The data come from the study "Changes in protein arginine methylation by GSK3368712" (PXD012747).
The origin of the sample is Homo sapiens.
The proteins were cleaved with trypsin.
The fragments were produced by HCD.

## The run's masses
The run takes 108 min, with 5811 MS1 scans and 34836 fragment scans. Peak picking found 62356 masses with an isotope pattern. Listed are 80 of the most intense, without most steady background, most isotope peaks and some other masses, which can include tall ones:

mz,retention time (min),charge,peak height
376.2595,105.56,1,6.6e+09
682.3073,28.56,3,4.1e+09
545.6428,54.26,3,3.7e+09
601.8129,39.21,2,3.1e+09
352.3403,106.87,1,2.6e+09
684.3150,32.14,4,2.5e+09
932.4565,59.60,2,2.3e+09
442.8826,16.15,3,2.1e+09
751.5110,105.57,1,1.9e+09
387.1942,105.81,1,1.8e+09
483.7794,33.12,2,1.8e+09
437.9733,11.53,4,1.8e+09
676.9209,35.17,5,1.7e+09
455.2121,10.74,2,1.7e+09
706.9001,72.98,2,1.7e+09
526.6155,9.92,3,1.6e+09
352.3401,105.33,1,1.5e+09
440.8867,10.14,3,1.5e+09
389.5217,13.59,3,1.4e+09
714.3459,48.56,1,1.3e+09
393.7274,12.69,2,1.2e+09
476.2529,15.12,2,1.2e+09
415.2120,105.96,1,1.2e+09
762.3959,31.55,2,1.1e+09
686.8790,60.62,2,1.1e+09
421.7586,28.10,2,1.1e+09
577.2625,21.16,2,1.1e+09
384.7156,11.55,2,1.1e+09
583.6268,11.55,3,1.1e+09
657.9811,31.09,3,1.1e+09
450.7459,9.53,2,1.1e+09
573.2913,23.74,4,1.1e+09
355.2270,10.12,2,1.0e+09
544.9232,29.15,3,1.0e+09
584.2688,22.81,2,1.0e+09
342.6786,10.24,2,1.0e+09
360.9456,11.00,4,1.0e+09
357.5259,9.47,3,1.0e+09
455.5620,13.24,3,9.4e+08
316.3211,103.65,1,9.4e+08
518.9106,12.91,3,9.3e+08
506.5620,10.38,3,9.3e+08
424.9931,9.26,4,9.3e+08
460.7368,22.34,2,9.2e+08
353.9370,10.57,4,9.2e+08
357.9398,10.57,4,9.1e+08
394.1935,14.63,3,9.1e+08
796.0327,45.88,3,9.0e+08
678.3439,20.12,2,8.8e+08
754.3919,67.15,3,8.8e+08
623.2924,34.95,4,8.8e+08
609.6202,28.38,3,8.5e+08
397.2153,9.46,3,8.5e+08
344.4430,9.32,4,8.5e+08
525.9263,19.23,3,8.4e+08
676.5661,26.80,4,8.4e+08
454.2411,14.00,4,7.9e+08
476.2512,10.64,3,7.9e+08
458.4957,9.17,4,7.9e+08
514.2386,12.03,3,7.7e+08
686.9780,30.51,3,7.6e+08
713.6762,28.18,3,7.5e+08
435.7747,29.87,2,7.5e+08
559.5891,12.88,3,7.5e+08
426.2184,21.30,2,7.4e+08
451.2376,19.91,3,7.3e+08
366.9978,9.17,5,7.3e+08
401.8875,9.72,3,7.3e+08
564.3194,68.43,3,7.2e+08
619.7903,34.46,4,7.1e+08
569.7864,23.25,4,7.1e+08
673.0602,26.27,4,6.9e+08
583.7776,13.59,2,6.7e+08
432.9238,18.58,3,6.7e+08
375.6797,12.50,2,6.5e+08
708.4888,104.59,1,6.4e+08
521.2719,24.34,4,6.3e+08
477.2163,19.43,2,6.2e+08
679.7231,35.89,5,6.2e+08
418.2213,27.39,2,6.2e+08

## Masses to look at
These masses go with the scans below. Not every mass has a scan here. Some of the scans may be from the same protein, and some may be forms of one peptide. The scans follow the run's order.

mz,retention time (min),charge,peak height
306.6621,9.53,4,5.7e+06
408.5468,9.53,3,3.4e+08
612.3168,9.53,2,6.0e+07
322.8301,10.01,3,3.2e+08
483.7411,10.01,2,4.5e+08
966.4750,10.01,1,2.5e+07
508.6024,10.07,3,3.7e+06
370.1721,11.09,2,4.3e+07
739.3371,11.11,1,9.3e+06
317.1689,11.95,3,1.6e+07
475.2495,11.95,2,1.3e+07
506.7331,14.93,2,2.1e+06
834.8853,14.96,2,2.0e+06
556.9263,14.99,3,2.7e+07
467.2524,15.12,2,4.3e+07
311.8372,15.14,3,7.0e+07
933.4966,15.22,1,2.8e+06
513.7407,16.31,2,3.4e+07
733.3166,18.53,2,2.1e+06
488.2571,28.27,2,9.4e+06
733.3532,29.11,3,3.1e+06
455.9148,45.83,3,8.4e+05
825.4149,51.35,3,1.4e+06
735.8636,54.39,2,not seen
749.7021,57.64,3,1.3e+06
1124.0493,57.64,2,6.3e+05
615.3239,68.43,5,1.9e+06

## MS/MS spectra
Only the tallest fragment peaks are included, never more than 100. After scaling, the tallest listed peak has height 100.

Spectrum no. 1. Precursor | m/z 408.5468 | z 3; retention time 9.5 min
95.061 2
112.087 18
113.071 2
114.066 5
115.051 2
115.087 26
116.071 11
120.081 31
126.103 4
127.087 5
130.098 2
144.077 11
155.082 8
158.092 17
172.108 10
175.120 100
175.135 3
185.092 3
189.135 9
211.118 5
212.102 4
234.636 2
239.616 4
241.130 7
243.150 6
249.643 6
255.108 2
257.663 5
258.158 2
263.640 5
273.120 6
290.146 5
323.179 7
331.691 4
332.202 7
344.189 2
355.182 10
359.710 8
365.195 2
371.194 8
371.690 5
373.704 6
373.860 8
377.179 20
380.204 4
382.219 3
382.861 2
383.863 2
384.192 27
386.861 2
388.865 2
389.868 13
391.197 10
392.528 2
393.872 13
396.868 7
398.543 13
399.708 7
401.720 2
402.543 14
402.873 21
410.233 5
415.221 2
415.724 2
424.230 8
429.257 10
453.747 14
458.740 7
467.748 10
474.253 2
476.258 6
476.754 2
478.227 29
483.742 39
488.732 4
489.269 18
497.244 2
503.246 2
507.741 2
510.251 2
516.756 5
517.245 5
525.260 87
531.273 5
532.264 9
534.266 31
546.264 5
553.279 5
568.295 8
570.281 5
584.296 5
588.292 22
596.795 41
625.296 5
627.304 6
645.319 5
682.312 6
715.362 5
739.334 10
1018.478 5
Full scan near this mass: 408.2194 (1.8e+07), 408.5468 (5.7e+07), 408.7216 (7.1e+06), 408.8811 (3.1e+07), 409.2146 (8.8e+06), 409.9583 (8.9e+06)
Top candidate: SR[Methyl]GR[Methyl]GGFTSDR, probability 90%
Labelled peaks:
112.087 → immonium R-NH3
115.051 → internal-GG
120.081 → immonium F
158.092 → b3 2+
175.120 → y1
234.636 → b4-NH3 2+
239.616 → y4 2+
241.130 → b2-NH3
243.150 → b4 2+
258.158 → b2
273.120 → y2-NH3
290.146 → y2
365.195 → b7-NH3 2+
373.704 → b7 2+
377.179 → y3
402.543 → prec-H2O 3+
402.873 → prec-NH3 3+
415.221 → b8-H2O 2+
415.724 → b8-H2O 2+ isotope
424.230 → b8 2+
458.740 → b9-H2O 2+
467.748 → b9 2+
478.227 → y4
483.742 → y9 2+
525.260 → b10 2+
625.296 → y5
682.312 → y6
739.334 → y7

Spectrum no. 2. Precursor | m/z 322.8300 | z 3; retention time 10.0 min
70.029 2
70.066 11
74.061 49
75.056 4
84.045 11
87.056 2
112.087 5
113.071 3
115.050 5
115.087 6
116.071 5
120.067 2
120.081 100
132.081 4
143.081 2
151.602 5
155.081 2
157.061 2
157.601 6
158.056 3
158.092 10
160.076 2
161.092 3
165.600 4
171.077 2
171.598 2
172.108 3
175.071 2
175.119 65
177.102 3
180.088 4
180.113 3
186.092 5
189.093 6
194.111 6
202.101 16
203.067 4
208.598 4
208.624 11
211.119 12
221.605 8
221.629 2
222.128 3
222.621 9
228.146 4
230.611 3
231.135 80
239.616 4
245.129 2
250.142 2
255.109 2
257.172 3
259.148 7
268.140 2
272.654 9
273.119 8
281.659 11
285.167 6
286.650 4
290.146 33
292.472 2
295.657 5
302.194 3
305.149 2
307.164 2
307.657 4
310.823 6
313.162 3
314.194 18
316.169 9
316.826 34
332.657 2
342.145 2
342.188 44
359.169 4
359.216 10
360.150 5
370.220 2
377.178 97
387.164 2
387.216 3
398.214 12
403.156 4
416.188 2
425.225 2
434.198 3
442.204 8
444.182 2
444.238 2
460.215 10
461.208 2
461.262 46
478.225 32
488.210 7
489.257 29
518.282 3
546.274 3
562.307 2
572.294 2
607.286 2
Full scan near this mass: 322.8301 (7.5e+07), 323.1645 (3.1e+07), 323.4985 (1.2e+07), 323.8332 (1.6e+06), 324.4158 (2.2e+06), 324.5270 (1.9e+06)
Relative to scan 1, the neutral mass is about 257.15 Da lighter. Shared peaks include scan 1's y1, y2, y3, y4 and y4 2+. Moved by the same mass, divided by the ion's charge: that scan's b7 2+ to 245.129 (b5 2+ here), b8 2+ to 295.657 (b6 2+ here).
Top candidate: GR[Methyl]GGFTSDR, probability 99%
Labelled peaks:
74.061 → immonium T
87.056 → internal-GG-CO
112.087 → immonium R-NH3
115.050 → internal-GG
120.081 → immonium F
158.092 → y1-NH3
171.598 → b4 2+
175.071 → internal-SD-CO
175.119 → y1
180.088 → y3-H2O 2+
189.093 → y3 2+
203.067 → internal-SD
211.119 → b2-NH3
228.146 → b2
230.611 → y4-H2O 2+
239.616 → y4 2+
245.129 → b5 2+
257.172 → a3
268.140 → b3-NH3
273.119 → y2-NH3
285.167 → b3
286.650 → b6-H2O 2+
290.146 → y2
295.657 → b6 2+
314.194 → a4
316.826 → prec-H2O 3+
332.657 → y6-H2O 2+
342.188 → b4
359.169 → y3-H2O
360.150 → y3-NH3
377.178 → y3
460.215 → y4-H2O
461.262 → a5
478.225 → y4
489.257 → b5
572.294 → b6-H2O
607.286 → y5-H2O

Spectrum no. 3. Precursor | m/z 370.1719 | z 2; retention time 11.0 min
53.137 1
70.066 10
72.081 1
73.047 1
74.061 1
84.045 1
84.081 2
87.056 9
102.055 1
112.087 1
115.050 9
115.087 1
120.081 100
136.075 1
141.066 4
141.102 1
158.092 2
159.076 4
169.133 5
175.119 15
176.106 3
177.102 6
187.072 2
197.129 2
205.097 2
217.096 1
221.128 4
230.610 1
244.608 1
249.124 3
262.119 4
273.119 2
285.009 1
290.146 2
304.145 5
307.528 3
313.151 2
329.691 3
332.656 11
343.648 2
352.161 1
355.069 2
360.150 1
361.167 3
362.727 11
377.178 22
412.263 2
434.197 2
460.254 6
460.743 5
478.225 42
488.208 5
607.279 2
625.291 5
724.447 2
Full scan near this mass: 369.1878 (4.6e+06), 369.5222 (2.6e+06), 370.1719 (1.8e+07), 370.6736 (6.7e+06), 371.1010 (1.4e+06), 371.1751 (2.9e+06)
Relative to scan 2, the neutral mass is about 227.14 Da lighter. Recurring here: that scan's y1, y2, y3 and y4. Shifted by that mass: that scan's b4 to 115.050 (b2 here), b5 to 262.119 (b3 here).
Top candidate: GGFTSDR, probability 98%
Labelled peaks:
74.061 → immonium T
87.056 → a2
112.087 → immonium R-NH3
115.050 → b2
120.081 → immonium F
158.092 → y1-NH3
175.119 → y1
177.102 → internal-GF-CO
205.097 → internal-GF
221.128 → internal-FT-CO
230.610 → y4-H2O 2+
249.124 → internal-FT
262.119 → b3
273.119 → y2-NH3
290.146 → y2
304.145 → y5-H2O 2+
313.151 → y5 2+
332.656 → y6-H2O 2+
360.150 → y3-NH3
361.167 → prec-H2O 2+
377.178 → y3
478.225 → y4
607.279 → y5-H2O
625.291 → y5

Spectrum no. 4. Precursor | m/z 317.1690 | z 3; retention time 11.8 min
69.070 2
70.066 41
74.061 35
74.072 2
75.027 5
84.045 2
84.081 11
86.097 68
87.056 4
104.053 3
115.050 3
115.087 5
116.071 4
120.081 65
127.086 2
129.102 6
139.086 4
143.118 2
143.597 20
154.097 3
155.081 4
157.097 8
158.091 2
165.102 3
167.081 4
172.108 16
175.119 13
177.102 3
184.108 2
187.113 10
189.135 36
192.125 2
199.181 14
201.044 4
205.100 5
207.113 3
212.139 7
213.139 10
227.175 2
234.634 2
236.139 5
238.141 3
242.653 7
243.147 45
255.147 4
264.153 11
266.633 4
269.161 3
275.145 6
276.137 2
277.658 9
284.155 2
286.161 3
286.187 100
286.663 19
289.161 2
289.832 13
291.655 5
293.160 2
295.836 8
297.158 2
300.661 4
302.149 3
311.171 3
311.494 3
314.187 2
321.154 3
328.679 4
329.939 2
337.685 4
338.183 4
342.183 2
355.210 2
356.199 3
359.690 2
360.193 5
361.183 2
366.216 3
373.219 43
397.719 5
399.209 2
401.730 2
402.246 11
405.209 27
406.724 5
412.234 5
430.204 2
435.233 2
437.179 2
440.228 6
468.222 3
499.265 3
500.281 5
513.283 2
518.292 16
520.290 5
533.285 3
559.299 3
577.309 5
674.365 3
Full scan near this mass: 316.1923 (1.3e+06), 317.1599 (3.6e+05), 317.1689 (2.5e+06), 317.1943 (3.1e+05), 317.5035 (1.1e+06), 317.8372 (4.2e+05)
Top candidate: M[Oxidation]KPGFSPR[Methyl], probability 99%
Labelled peaks:
70.066 → immonium P
84.081 → immonium K-NH3
104.053 → immonium M
120.081 → immonium F
127.086 → internal-PG-CO
143.597 → y2 2+
155.081 → internal-PG
172.108 → y1-NH3
187.113 → y3 2+
189.135 → y1
212.139 → b2-CH4SO
269.161 → y2-NH3
276.137 → b2
286.187 → y2
289.161 → y5 2+
295.836 → prec-CH4SO 3+
302.149 → internal-PGF
311.494 → prec-NH3 3+
328.679 → y6-H2O 2+
337.685 → y6 2+
355.210 → y3-H2O
366.216 → b4-CH4SO
373.219 → y3
401.730 → y7 2+
513.283 → b5-CH4SO
520.290 → y4
559.299 → y5-H2O
577.309 → y5
674.365 → y6

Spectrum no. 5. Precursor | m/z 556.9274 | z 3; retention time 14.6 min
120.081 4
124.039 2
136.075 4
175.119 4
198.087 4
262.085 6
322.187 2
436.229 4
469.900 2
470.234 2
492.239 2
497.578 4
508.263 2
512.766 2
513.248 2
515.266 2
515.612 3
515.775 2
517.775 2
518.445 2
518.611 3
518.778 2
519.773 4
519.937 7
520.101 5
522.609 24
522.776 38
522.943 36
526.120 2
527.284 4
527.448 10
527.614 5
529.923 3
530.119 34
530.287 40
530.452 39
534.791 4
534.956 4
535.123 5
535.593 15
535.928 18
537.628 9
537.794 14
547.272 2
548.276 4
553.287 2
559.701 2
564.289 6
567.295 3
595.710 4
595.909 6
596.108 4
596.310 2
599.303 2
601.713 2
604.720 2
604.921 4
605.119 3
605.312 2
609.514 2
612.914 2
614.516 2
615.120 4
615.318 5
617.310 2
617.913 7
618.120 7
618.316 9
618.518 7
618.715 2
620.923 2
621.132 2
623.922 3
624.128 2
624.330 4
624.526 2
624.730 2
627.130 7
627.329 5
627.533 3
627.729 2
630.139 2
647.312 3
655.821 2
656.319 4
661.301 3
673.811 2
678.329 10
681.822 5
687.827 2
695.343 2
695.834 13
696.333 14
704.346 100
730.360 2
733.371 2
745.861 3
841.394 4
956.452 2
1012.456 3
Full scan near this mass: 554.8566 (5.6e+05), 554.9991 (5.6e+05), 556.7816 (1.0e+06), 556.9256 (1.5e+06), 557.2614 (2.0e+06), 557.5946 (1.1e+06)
Top candidate: GGM[Oxidation]PNR[Dimethyl]GNYNQNFR, probability 85%
Labelled peaks:
120.081 → immonium F
136.075 → immonium Y
175.119 → y1
198.087 → b3-CH4SO
262.085 → b3
322.187 → y2
436.229 → y3
469.900 → y11 3+
470.234 → y11 3+ isotope
535.593 → prec-CH4SO 3+
535.928 → prec-CH4SO 3+ isotope
564.289 → y4
567.295 → internal-PNR[Dimethyl]GN
647.312 → y10-NH3 2+
655.821 → y10 2+
661.301 → y5-NH3
678.329 → y5
695.834 → y11-NH3 2+
696.333 → y11-NH3 2+ isotope
704.346 → y11 2+
730.360 → internal-PNR[Dimethyl]GNY
841.394 → y6
1012.456 → y8

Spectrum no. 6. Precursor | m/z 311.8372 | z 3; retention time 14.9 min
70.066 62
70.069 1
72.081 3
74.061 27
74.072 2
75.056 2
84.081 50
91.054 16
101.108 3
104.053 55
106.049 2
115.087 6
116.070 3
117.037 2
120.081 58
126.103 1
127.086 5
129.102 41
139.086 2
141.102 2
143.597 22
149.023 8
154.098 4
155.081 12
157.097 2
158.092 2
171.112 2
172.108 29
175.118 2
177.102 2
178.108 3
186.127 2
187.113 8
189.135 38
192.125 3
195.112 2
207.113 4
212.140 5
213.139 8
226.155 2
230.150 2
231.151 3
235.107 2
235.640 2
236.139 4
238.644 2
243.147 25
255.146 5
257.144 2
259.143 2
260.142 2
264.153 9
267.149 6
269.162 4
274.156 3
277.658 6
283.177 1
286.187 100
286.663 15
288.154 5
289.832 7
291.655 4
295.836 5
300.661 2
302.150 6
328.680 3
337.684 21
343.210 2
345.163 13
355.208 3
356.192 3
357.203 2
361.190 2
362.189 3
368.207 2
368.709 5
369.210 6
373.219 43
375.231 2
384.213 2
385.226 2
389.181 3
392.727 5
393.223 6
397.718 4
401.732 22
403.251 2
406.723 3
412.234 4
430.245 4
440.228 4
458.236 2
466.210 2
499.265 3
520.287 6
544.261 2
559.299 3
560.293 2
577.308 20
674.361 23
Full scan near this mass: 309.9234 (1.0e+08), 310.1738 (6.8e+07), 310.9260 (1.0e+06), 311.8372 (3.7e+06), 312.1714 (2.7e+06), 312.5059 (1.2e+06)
Compared with scan 4, the neutral mass is about 16.00 Da lighter. Shared peaks include scan 4's y2 2+, y3, y3 2+, y4, y5, y6, y6 2+ and y7 2+. Moved by the same mass: that scan's b2 to 260.142.
Top candidate: MKPGFSPR[Methyl], probability 99%
Labelled peaks:
70.066 → immonium P
84.081 → immonium K-NH3
101.108 → immonium K
104.053 → immonium M
120.081 → immonium F
127.086 → internal-PG-CO
143.597 → y2 2+
155.081 → internal-PG
172.108 → y1-NH3
178.108 → y3-H2O 2+
187.113 → y3 2+
189.135 → y1
207.113 → internal-FS-CO
226.155 → internal-KP
235.107 → internal-FS
260.142 → b2
269.162 → y2-NH3
283.177 → internal-KPG
286.187 → y2
302.150 → internal-PGF
328.680 → y6-H2O 2+
337.684 → y6 2+
355.208 → y3-H2O
356.192 → y3-NH3
373.219 → y3
389.181 → internal-PGFS
392.727 → y7-H2O 2+
393.223 → y7-NH3 2+
401.732 → y7 2+
430.245 → internal-KPGF
520.287 → y4
544.261 → b5-NH3
559.299 → y5-H2O
577.308 → y5
674.361 → y6

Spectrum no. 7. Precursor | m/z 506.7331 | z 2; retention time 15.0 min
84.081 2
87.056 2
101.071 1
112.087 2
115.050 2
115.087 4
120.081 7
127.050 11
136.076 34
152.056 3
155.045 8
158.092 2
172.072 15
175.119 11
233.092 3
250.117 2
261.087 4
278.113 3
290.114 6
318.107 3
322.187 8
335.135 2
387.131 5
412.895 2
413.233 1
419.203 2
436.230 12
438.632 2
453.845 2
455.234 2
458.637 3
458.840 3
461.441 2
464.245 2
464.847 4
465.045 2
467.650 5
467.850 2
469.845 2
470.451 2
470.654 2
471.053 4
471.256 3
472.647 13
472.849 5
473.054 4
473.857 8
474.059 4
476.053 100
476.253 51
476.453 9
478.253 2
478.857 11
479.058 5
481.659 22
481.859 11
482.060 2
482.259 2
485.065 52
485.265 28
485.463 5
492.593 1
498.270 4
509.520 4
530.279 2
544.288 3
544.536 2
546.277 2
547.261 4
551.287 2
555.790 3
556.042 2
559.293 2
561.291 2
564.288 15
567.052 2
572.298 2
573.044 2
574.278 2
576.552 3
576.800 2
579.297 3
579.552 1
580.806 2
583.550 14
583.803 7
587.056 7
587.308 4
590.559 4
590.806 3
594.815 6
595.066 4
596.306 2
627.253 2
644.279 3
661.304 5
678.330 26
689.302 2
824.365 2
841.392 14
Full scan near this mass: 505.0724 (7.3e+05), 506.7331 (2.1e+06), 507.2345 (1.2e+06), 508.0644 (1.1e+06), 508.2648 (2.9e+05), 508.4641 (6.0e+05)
Compared with scan 5, the neutral mass is about 656.31 Da lighter. The peaks in common include that scan's y1, y2, y3, y4, y5 and y6.
Top candidate: GNYNQNFR, probability 99%
Labelled peaks:
87.056 → immonium N
101.071 → immonium Q
112.087 → immonium R-NH3
120.081 → immonium F
136.076 → immonium Y
155.045 → b2-NH3
158.092 → y1-NH3
172.072 → b2
175.119 → y1
318.107 → b3-NH3
322.187 → y2
335.135 → b3
419.203 → y3-NH3
436.230 → y3
546.277 → y4-H2O
547.261 → y4-NH3
564.288 → y4
661.304 → y5-NH3
678.330 → y5
824.365 → y6-NH3
841.392 → y6

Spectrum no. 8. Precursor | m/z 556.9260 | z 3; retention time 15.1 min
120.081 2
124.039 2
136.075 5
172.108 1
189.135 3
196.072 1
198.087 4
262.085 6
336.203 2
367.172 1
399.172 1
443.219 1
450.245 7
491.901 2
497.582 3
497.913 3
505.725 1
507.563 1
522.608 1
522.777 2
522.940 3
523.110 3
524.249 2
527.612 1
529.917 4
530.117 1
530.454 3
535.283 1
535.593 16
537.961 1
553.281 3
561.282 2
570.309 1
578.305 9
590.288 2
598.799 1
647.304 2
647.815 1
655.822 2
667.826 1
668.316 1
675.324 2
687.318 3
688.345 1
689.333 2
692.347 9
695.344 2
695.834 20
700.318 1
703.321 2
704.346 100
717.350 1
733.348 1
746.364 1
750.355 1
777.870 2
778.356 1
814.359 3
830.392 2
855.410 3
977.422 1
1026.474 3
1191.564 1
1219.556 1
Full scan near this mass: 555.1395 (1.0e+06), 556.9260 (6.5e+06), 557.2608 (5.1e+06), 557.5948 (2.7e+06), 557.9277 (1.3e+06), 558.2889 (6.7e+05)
The same precursor as scan 5. A modification may sit on another residue here, which would move the fragments between the two sites. Shared peaks include that scan's b3, y10 2+ and y11 2+.
Top candidate: GGM[Oxidation]PNR[Methyl]GNYNQNFR[Methyl], probability 90%
Labelled peaks:
120.081 → immonium F
136.075 → immonium Y
172.108 → y1-NH3
189.135 → y1
198.087 → b3-CH4SO
262.085 → b3
336.203 → y2
399.172 → b8-NH3 2+
450.245 → y3
535.593 → prec-CH4SO 3+
553.281 → internal-PNR[Methyl]GN
561.282 → y4-NH3
578.305 → y4
590.288 → y9-NH3 2+
598.799 → y9 2+
647.304 → y10-NH3 2+
655.822 → y10 2+
675.324 → y5-NH3
692.347 → y5
695.834 → y11-NH3 2+
700.318 → b7
704.346 → y11 2+
777.870 → y12 2+
814.359 → b8
855.410 → y6
977.422 → b9
1026.474 → y8

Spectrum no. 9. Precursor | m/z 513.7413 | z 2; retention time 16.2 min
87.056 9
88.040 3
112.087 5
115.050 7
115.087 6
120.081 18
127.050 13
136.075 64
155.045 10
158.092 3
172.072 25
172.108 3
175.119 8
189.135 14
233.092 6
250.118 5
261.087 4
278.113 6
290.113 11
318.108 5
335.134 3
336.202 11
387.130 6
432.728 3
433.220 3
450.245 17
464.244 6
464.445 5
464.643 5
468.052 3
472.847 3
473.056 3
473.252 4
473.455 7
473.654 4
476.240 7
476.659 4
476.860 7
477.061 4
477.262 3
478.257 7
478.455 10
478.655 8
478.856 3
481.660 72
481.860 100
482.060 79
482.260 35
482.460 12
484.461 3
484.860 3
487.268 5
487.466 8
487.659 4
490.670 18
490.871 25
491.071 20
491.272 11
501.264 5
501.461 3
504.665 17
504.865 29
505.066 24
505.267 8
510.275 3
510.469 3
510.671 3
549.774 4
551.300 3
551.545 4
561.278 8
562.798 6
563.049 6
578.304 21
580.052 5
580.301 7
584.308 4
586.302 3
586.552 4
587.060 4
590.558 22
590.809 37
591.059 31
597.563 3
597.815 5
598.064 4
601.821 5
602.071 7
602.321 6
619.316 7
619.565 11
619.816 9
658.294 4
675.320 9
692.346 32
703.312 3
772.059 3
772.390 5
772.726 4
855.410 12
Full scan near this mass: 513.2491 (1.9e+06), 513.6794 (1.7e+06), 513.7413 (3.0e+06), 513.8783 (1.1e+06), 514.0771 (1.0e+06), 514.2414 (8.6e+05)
Compared with scan 7, the neutral mass is about 14.02 Da heavier. Shared peaks include that scan's b2 and b3. Moved by the same mass: scan 7's y1 to 189.135, y2 to 336.202, y3 to 450.245, y4 to 578.304, y5 to 692.346.
Top candidate: GNYNQNFR[Methyl], probability 99%
Labelled peaks:
87.056 → immonium N
120.081 → immonium F
136.075 → immonium Y
155.045 → b2-NH3
172.072 → b2
172.108 → y1-NH3
189.135 → y1
318.108 → b3-NH3
335.134 → b3
336.202 → y2
433.220 → y3-NH3
450.245 → y3
561.278 → y4-NH3
578.304 → y4
675.320 → y5-NH3
692.346 → y5
855.410 → y6

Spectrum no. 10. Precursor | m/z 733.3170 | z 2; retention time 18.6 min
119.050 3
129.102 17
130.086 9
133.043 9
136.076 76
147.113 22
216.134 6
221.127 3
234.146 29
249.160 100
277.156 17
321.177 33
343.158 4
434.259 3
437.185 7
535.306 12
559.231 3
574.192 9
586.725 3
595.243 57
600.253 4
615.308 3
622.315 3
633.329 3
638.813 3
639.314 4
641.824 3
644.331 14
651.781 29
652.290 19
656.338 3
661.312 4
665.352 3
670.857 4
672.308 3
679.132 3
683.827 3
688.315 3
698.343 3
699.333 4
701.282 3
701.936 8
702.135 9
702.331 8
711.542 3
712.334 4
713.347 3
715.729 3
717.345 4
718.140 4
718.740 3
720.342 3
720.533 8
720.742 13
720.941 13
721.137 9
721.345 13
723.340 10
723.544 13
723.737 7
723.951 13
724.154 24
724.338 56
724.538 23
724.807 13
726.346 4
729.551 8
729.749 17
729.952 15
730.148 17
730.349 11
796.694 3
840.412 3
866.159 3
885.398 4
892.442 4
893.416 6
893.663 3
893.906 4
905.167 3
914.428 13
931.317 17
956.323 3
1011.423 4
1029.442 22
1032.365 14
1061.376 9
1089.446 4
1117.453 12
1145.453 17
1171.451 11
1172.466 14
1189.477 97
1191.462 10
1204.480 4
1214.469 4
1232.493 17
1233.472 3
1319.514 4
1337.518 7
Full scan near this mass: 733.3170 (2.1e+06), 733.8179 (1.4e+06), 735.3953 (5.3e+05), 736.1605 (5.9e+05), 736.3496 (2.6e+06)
Top candidate: unknown

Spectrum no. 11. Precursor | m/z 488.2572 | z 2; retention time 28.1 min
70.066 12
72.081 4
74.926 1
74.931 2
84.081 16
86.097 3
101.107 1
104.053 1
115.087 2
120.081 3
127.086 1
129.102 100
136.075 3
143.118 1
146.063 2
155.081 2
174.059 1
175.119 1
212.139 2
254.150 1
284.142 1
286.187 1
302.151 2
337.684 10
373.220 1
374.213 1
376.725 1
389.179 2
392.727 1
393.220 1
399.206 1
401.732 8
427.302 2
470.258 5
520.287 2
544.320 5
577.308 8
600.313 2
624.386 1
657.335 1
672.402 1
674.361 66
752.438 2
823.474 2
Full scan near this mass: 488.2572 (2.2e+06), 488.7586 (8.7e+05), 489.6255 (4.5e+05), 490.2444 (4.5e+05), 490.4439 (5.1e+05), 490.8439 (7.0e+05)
Relative to scan 6, the neutral mass is about 42.01 Da heavier. Shared peaks include scan 6's y2, y3, y4, y5, y6, y6 2+ and y7 2+. Shifted by that mass: that scan's b2 to 302.151.
Top candidate: [Acetyl]-MKPGFSPR[Methyl], probability 99%
Labelled peaks:
70.066 → immonium P
84.081 → immonium K-NH3
101.107 → immonium K
104.053 → immonium M
120.081 → immonium F
127.086 → internal-PG-CO
146.063 → a1
155.081 → internal-PG
174.059 → b1
284.142 → b2-H2O
286.187 → y2
302.151 → b2
337.684 → y6 2+
373.220 → y3
389.179 → internal-PGFS
392.727 → y7-H2O 2+
393.220 → y7-NH3 2+
399.206 → b3
401.732 → y7 2+
520.287 → y4
577.308 → y5
657.335 → y6-NH3
674.361 → y6

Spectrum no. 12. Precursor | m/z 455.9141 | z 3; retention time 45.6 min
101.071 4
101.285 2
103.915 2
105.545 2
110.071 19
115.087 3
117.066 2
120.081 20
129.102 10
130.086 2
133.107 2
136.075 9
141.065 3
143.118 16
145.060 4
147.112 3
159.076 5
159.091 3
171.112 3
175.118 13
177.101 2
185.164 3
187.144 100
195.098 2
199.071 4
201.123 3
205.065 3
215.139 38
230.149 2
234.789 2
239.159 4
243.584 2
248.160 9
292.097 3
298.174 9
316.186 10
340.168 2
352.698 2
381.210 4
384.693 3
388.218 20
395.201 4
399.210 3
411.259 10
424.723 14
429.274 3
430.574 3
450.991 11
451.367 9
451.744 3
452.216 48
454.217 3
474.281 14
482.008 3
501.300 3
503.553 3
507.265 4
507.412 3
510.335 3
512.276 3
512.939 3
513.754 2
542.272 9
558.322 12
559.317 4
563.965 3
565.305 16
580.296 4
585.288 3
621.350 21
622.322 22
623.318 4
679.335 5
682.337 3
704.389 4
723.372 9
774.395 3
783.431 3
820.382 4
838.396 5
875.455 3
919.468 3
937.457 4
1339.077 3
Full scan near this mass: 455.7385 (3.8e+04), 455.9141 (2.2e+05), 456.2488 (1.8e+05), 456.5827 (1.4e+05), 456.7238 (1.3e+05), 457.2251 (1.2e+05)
Top candidate: TLTIVDTGIGM[Oxidation]TK, probability 50%; alternatively TLTLVDTGIGM[Oxidation]TK, probability 50%
Leucine and isoleucine cannot be told apart here.
Labelled peaks for the first candidate:
129.102 → y1-H2O
130.086 → y1-NH3
141.065 → internal-TG-H2O
143.118 → internal-GI-CO
147.112 → y1
159.076 → internal-TG
171.112 → internal-GI
187.144 → a2
205.065 → internal-GM[Oxidation]
215.139 → b2
230.149 → y2-H2O
248.160 → y2
298.174 → b3-H2O
316.186 → b3
388.218 → y4-CH4SO
395.201 → y3
411.259 → b4-H2O
429.274 → b4
452.216 → y4
501.300 → y5-CH4SO
510.335 → b5-H2O
558.322 → y6-CH4SO
565.305 → y5
622.322 → y6
723.372 → y7
774.395 → y8-CH4SO
783.431 → b8-H2O
820.382 → y8-H2O
838.396 → y8
937.457 → y9

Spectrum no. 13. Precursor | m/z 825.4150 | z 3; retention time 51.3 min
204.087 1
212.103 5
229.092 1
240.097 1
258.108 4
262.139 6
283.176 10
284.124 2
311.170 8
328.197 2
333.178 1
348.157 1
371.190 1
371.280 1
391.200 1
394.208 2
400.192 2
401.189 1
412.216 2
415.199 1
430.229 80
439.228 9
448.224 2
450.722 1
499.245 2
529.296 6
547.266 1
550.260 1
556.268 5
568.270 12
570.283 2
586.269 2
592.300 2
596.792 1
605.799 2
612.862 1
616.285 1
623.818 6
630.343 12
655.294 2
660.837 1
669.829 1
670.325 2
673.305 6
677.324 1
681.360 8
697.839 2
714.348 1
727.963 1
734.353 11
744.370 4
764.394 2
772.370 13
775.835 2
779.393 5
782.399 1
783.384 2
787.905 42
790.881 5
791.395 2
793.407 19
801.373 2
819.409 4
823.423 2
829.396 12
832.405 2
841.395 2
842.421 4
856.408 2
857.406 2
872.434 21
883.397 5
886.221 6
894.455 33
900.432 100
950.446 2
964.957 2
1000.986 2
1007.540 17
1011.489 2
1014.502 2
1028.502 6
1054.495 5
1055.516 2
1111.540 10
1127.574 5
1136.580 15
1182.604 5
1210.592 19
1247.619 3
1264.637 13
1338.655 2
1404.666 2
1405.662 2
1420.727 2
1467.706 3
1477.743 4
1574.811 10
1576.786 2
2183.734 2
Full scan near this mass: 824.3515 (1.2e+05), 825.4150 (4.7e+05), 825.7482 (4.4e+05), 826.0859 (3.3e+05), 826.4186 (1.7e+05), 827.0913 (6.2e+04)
Top candidate: GR[Methyl]GDWSVGAPGGVQEITYTVPADK, probability 99%
Labelled peaks:
212.103 → internal-PGG
240.097 → internal-QE-H2O
258.108 → internal-QE
262.139 → y2
284.124 → internal-PAD
311.170 → internal-PGGV
333.178 → y3
371.190 → internal-QEI
400.192 → b4
412.216 → y4-H2O
415.199 → b8 2+
430.229 → y4
439.228 → internal-PGGVQ
450.722 → b9 2+
499.245 → b10 2+
529.296 → y5
547.266 → b12-H2O 2+
556.268 → b12 2+
568.270 → internal-PGGVQE
586.269 → b5
596.792 → b13-H2O 2+
605.799 → b13 2+
623.818 → y11-H2O 2+
630.343 → y6
655.294 → b6-H2O
669.829 → b14 2+
670.325 → b14 2+ isotope
673.305 → b6
734.353 → b15 2+
772.370 → b7
779.393 → y15-NH3 2+
787.905 → y15 2+
793.407 → y7
819.409 → prec-H2O 3+
823.423 → y16 2+
829.396 → b8
832.405 → b17-H2O 2+
872.434 → a9
883.397 → b9-NH3
894.455 → y8
900.432 → b9
964.957 → b19-NH3 2+
1007.540 → y9
1014.502 → b20-NH3 2+
1054.495 → b11
1111.540 → b12
1136.580 → y10
1182.604 → a13
1210.592 → b13
1247.619 → y11-NH3
1264.637 → y11
1338.655 → b14
1420.727 → y13
1467.706 → b15
1477.743 → y14
1574.811 → y15

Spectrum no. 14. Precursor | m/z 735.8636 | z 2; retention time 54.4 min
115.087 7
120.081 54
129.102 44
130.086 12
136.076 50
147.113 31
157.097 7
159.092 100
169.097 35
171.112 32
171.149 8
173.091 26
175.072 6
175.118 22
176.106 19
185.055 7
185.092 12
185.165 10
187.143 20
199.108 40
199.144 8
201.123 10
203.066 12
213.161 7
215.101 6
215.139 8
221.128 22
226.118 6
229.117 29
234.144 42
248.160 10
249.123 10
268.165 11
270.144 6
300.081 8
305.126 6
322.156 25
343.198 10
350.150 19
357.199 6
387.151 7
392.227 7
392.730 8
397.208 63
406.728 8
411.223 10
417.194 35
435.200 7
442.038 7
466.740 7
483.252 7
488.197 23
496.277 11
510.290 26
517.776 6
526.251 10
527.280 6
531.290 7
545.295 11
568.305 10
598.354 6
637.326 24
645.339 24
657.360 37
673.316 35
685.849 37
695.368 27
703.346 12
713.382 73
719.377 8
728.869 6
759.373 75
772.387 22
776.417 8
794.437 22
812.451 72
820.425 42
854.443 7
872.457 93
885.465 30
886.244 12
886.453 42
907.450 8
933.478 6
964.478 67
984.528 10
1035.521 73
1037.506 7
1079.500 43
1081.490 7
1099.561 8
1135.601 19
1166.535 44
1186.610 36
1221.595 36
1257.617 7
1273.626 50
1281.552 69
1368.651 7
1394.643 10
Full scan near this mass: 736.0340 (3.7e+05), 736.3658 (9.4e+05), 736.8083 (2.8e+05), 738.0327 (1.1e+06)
Top candidate: none found

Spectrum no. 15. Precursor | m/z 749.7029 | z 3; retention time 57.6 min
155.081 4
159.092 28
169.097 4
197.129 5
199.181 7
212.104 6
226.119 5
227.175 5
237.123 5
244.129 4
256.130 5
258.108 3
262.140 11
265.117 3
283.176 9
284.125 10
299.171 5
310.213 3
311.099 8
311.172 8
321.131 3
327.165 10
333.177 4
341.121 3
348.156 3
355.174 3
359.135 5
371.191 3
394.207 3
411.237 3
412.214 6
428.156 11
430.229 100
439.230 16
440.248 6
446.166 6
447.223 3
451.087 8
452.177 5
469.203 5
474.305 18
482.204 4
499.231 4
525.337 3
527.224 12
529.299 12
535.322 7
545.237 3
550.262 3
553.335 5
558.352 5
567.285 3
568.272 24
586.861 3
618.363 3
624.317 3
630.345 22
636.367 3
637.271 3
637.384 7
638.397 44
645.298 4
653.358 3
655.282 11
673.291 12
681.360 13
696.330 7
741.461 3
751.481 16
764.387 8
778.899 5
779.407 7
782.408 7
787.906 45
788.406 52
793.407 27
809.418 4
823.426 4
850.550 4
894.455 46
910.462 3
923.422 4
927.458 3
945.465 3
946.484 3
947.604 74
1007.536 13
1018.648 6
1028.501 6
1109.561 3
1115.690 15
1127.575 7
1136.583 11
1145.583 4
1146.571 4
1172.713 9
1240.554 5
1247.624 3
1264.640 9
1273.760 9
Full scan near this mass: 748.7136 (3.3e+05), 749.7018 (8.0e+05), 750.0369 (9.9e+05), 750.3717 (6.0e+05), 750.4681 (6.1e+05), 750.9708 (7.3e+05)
Against scan 13, this peptide measures about 227.14 Da lighter. Recurring here: that scan's y6, y7, y8, y9, y10, y11, y15 2+ and y16 2+. Moved by the same mass: that scan's b5 to 359.135 (b3 here), b6 to 446.166 (b4 here), b7 to 545.237 (b5 here), b9 to 673.291 (b7 here), b15 to 1240.554 (b13 here).
Top candidate: GDWSVGAPGGVQEITYTVPADK, probability 99%
Labelled peaks:
155.081 → internal-PG
159.092 → immonium W
169.097 → internal-AP
197.129 → internal-VP
212.104 → internal-PGG
226.119 → internal-GAP
237.123 → internal-TY-CO
244.129 → y2-H2O
258.108 → internal-QE
262.140 → y2
265.117 → internal-TY
284.125 → internal-PAD
311.172 → internal-PGGV
333.177 → y3
341.121 → b3-H2O
359.135 → b3
371.191 → internal-QEI
412.214 → y4-H2O
428.156 → b4-H2O
430.229 → y4
439.230 → internal-PGGVQ
446.166 → b4
527.224 → b5-H2O
529.299 → y5
545.237 → b5
568.272 → internal-PGGVQE
624.317 → y11-NH3 2+
630.345 → y6
645.298 → a7
655.282 → b7-H2O
673.291 → b7
778.899 → y15-H2O 2+
779.407 → y15-H2O 2+ isotope
787.906 → y15 2+
788.406 → y15 2+ isotope
793.407 → y7
823.426 → y16 2+
894.455 → y8
1007.536 → y9
1136.583 → y10
1240.554 → b13
1247.624 → y11-NH3
1264.640 → y11

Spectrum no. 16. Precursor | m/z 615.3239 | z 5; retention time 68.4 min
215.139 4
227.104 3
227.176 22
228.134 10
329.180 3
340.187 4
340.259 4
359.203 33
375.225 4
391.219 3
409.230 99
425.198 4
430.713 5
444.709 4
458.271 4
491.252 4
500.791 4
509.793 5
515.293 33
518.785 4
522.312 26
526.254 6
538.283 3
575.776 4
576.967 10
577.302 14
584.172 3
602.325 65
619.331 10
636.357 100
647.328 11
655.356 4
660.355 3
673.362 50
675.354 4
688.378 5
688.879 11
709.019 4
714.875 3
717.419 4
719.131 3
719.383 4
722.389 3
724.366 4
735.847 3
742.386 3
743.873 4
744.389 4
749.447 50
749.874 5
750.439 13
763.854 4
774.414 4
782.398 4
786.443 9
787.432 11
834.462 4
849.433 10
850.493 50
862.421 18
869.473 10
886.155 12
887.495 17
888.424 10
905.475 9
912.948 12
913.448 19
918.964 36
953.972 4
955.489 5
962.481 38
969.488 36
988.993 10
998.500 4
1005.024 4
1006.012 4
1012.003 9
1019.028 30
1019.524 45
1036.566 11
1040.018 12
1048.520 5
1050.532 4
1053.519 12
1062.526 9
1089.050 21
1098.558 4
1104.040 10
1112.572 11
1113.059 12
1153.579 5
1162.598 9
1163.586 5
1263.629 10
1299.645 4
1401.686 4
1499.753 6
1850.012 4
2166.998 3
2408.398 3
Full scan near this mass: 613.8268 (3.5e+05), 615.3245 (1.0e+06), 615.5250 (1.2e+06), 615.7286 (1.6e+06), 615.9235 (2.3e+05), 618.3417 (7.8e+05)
Top candidate: VTC[Carbamidomethyl]GR[Methyl]GGWVYVLHPTPELWTLNLPHR, probability 90%
Labelled peaks:
215.139 → internal-TL
227.104 → internal-PE
228.134 → internal-LN
329.180 → internal-TLN
340.187 → internal-PEL
375.225 → y6 2+
391.219 → y3-H2O
409.230 → y3
444.709 → b8 2+
518.785 → y8 2+
522.312 → y4
575.776 → b10 2+
619.331 → y5-NH3
636.357 → y5
688.378 → y11 2+
724.366 → internal-PTPELW
749.447 → y6
787.432 → y13 2+
849.433 → b15 2+
850.493 → y7
888.424 → b8
953.972 → b17-NH3 2+
962.481 → b17 2+
969.488 → b9-H2O
1019.028 → b18 2+
1019.524 → y8-NH3
1036.566 → y8
1153.579 → b20-H2O 2+
1162.598 → b20 2+
1499.753 → b13

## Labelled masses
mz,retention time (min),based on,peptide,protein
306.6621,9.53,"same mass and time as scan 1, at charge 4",SR[Methyl]GR[Methyl]GGFTSDR,CNBP
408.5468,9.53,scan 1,SR[Methyl]GR[Methyl]GGFTSDR,CNBP
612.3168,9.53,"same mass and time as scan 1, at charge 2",SR[Methyl]GR[Methyl]GGFTSDR,CNBP
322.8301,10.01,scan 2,GR[Methyl]GGFTSDR,CNBP
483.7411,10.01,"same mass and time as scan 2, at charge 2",GR[Methyl]GGFTSDR,CNBP
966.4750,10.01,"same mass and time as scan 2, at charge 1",GR[Methyl]GGFTSDR,CNBP
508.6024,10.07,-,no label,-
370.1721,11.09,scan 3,GGFTSDR,CNBP
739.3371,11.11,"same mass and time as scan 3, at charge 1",GGFTSDR,CNBP
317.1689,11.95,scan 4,M[Oxidation]KPGFSPR[Methyl],FBL
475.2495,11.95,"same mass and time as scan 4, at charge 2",M[Oxidation]KPGFSPR[Methyl],FBL
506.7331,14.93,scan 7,GNYNQNFR,HNRNPU
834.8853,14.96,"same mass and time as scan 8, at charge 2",GGM[Oxidation]PNR[Methyl]GNYNQNFR[Methyl],HNRNPU
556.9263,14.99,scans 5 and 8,GGM[Oxidation]PNR[Methyl]GNYNQNFR[Methyl],HNRNPU
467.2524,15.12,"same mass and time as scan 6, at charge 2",MKPGFSPR[Methyl],FBL
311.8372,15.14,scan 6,MKPGFSPR[Methyl],FBL
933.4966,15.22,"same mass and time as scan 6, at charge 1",MKPGFSPR[Methyl],FBL
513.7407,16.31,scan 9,GNYNQNFR[Methyl],HNRNPU
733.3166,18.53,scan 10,no label,-
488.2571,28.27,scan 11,[Acetyl]-MKPGFSPR[Methyl],FBL
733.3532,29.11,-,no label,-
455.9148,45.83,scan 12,TLTIVDTGIGM[Oxidation]TK (I or L uncertain),HSP90AB1 (or a close relative)
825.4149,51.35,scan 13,GR[Methyl]GDWSVGAPGGVQEITYTVPADK,FUBP3
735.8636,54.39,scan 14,no label,-
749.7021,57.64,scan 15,GDWSVGAPGGVQEITYTVPADK,FUBP3
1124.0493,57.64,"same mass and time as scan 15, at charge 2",GDWSVGAPGGVQEITYTVPADK,FUBP3
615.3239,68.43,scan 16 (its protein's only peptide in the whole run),VTC[Carbamidomethyl]GR[Methyl]GGWVYVLHPTPELWTLNLPHR,TRMT61A (rests on one peptide)

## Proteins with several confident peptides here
- Scans 1, 2 and 3: 3 peptides of CCHC-type zinc finger nucleic acid binding protein (CNBP, P62633). These scans cover residues 31-41 of its 177 residues.
- Scans 5, 7, 8 and 9: 2 peptides of Heterogeneous nuclear ribonucleoprotein U (HNRNPU, Q00839). These scans cover residues 774-787 of its 825 residues.
- Scans 13 and 15: 2 peptides of Far upstream element-binding protein 3 (FUBP3, Q96I24). These scans cover residues 342-365 of its 572 residues.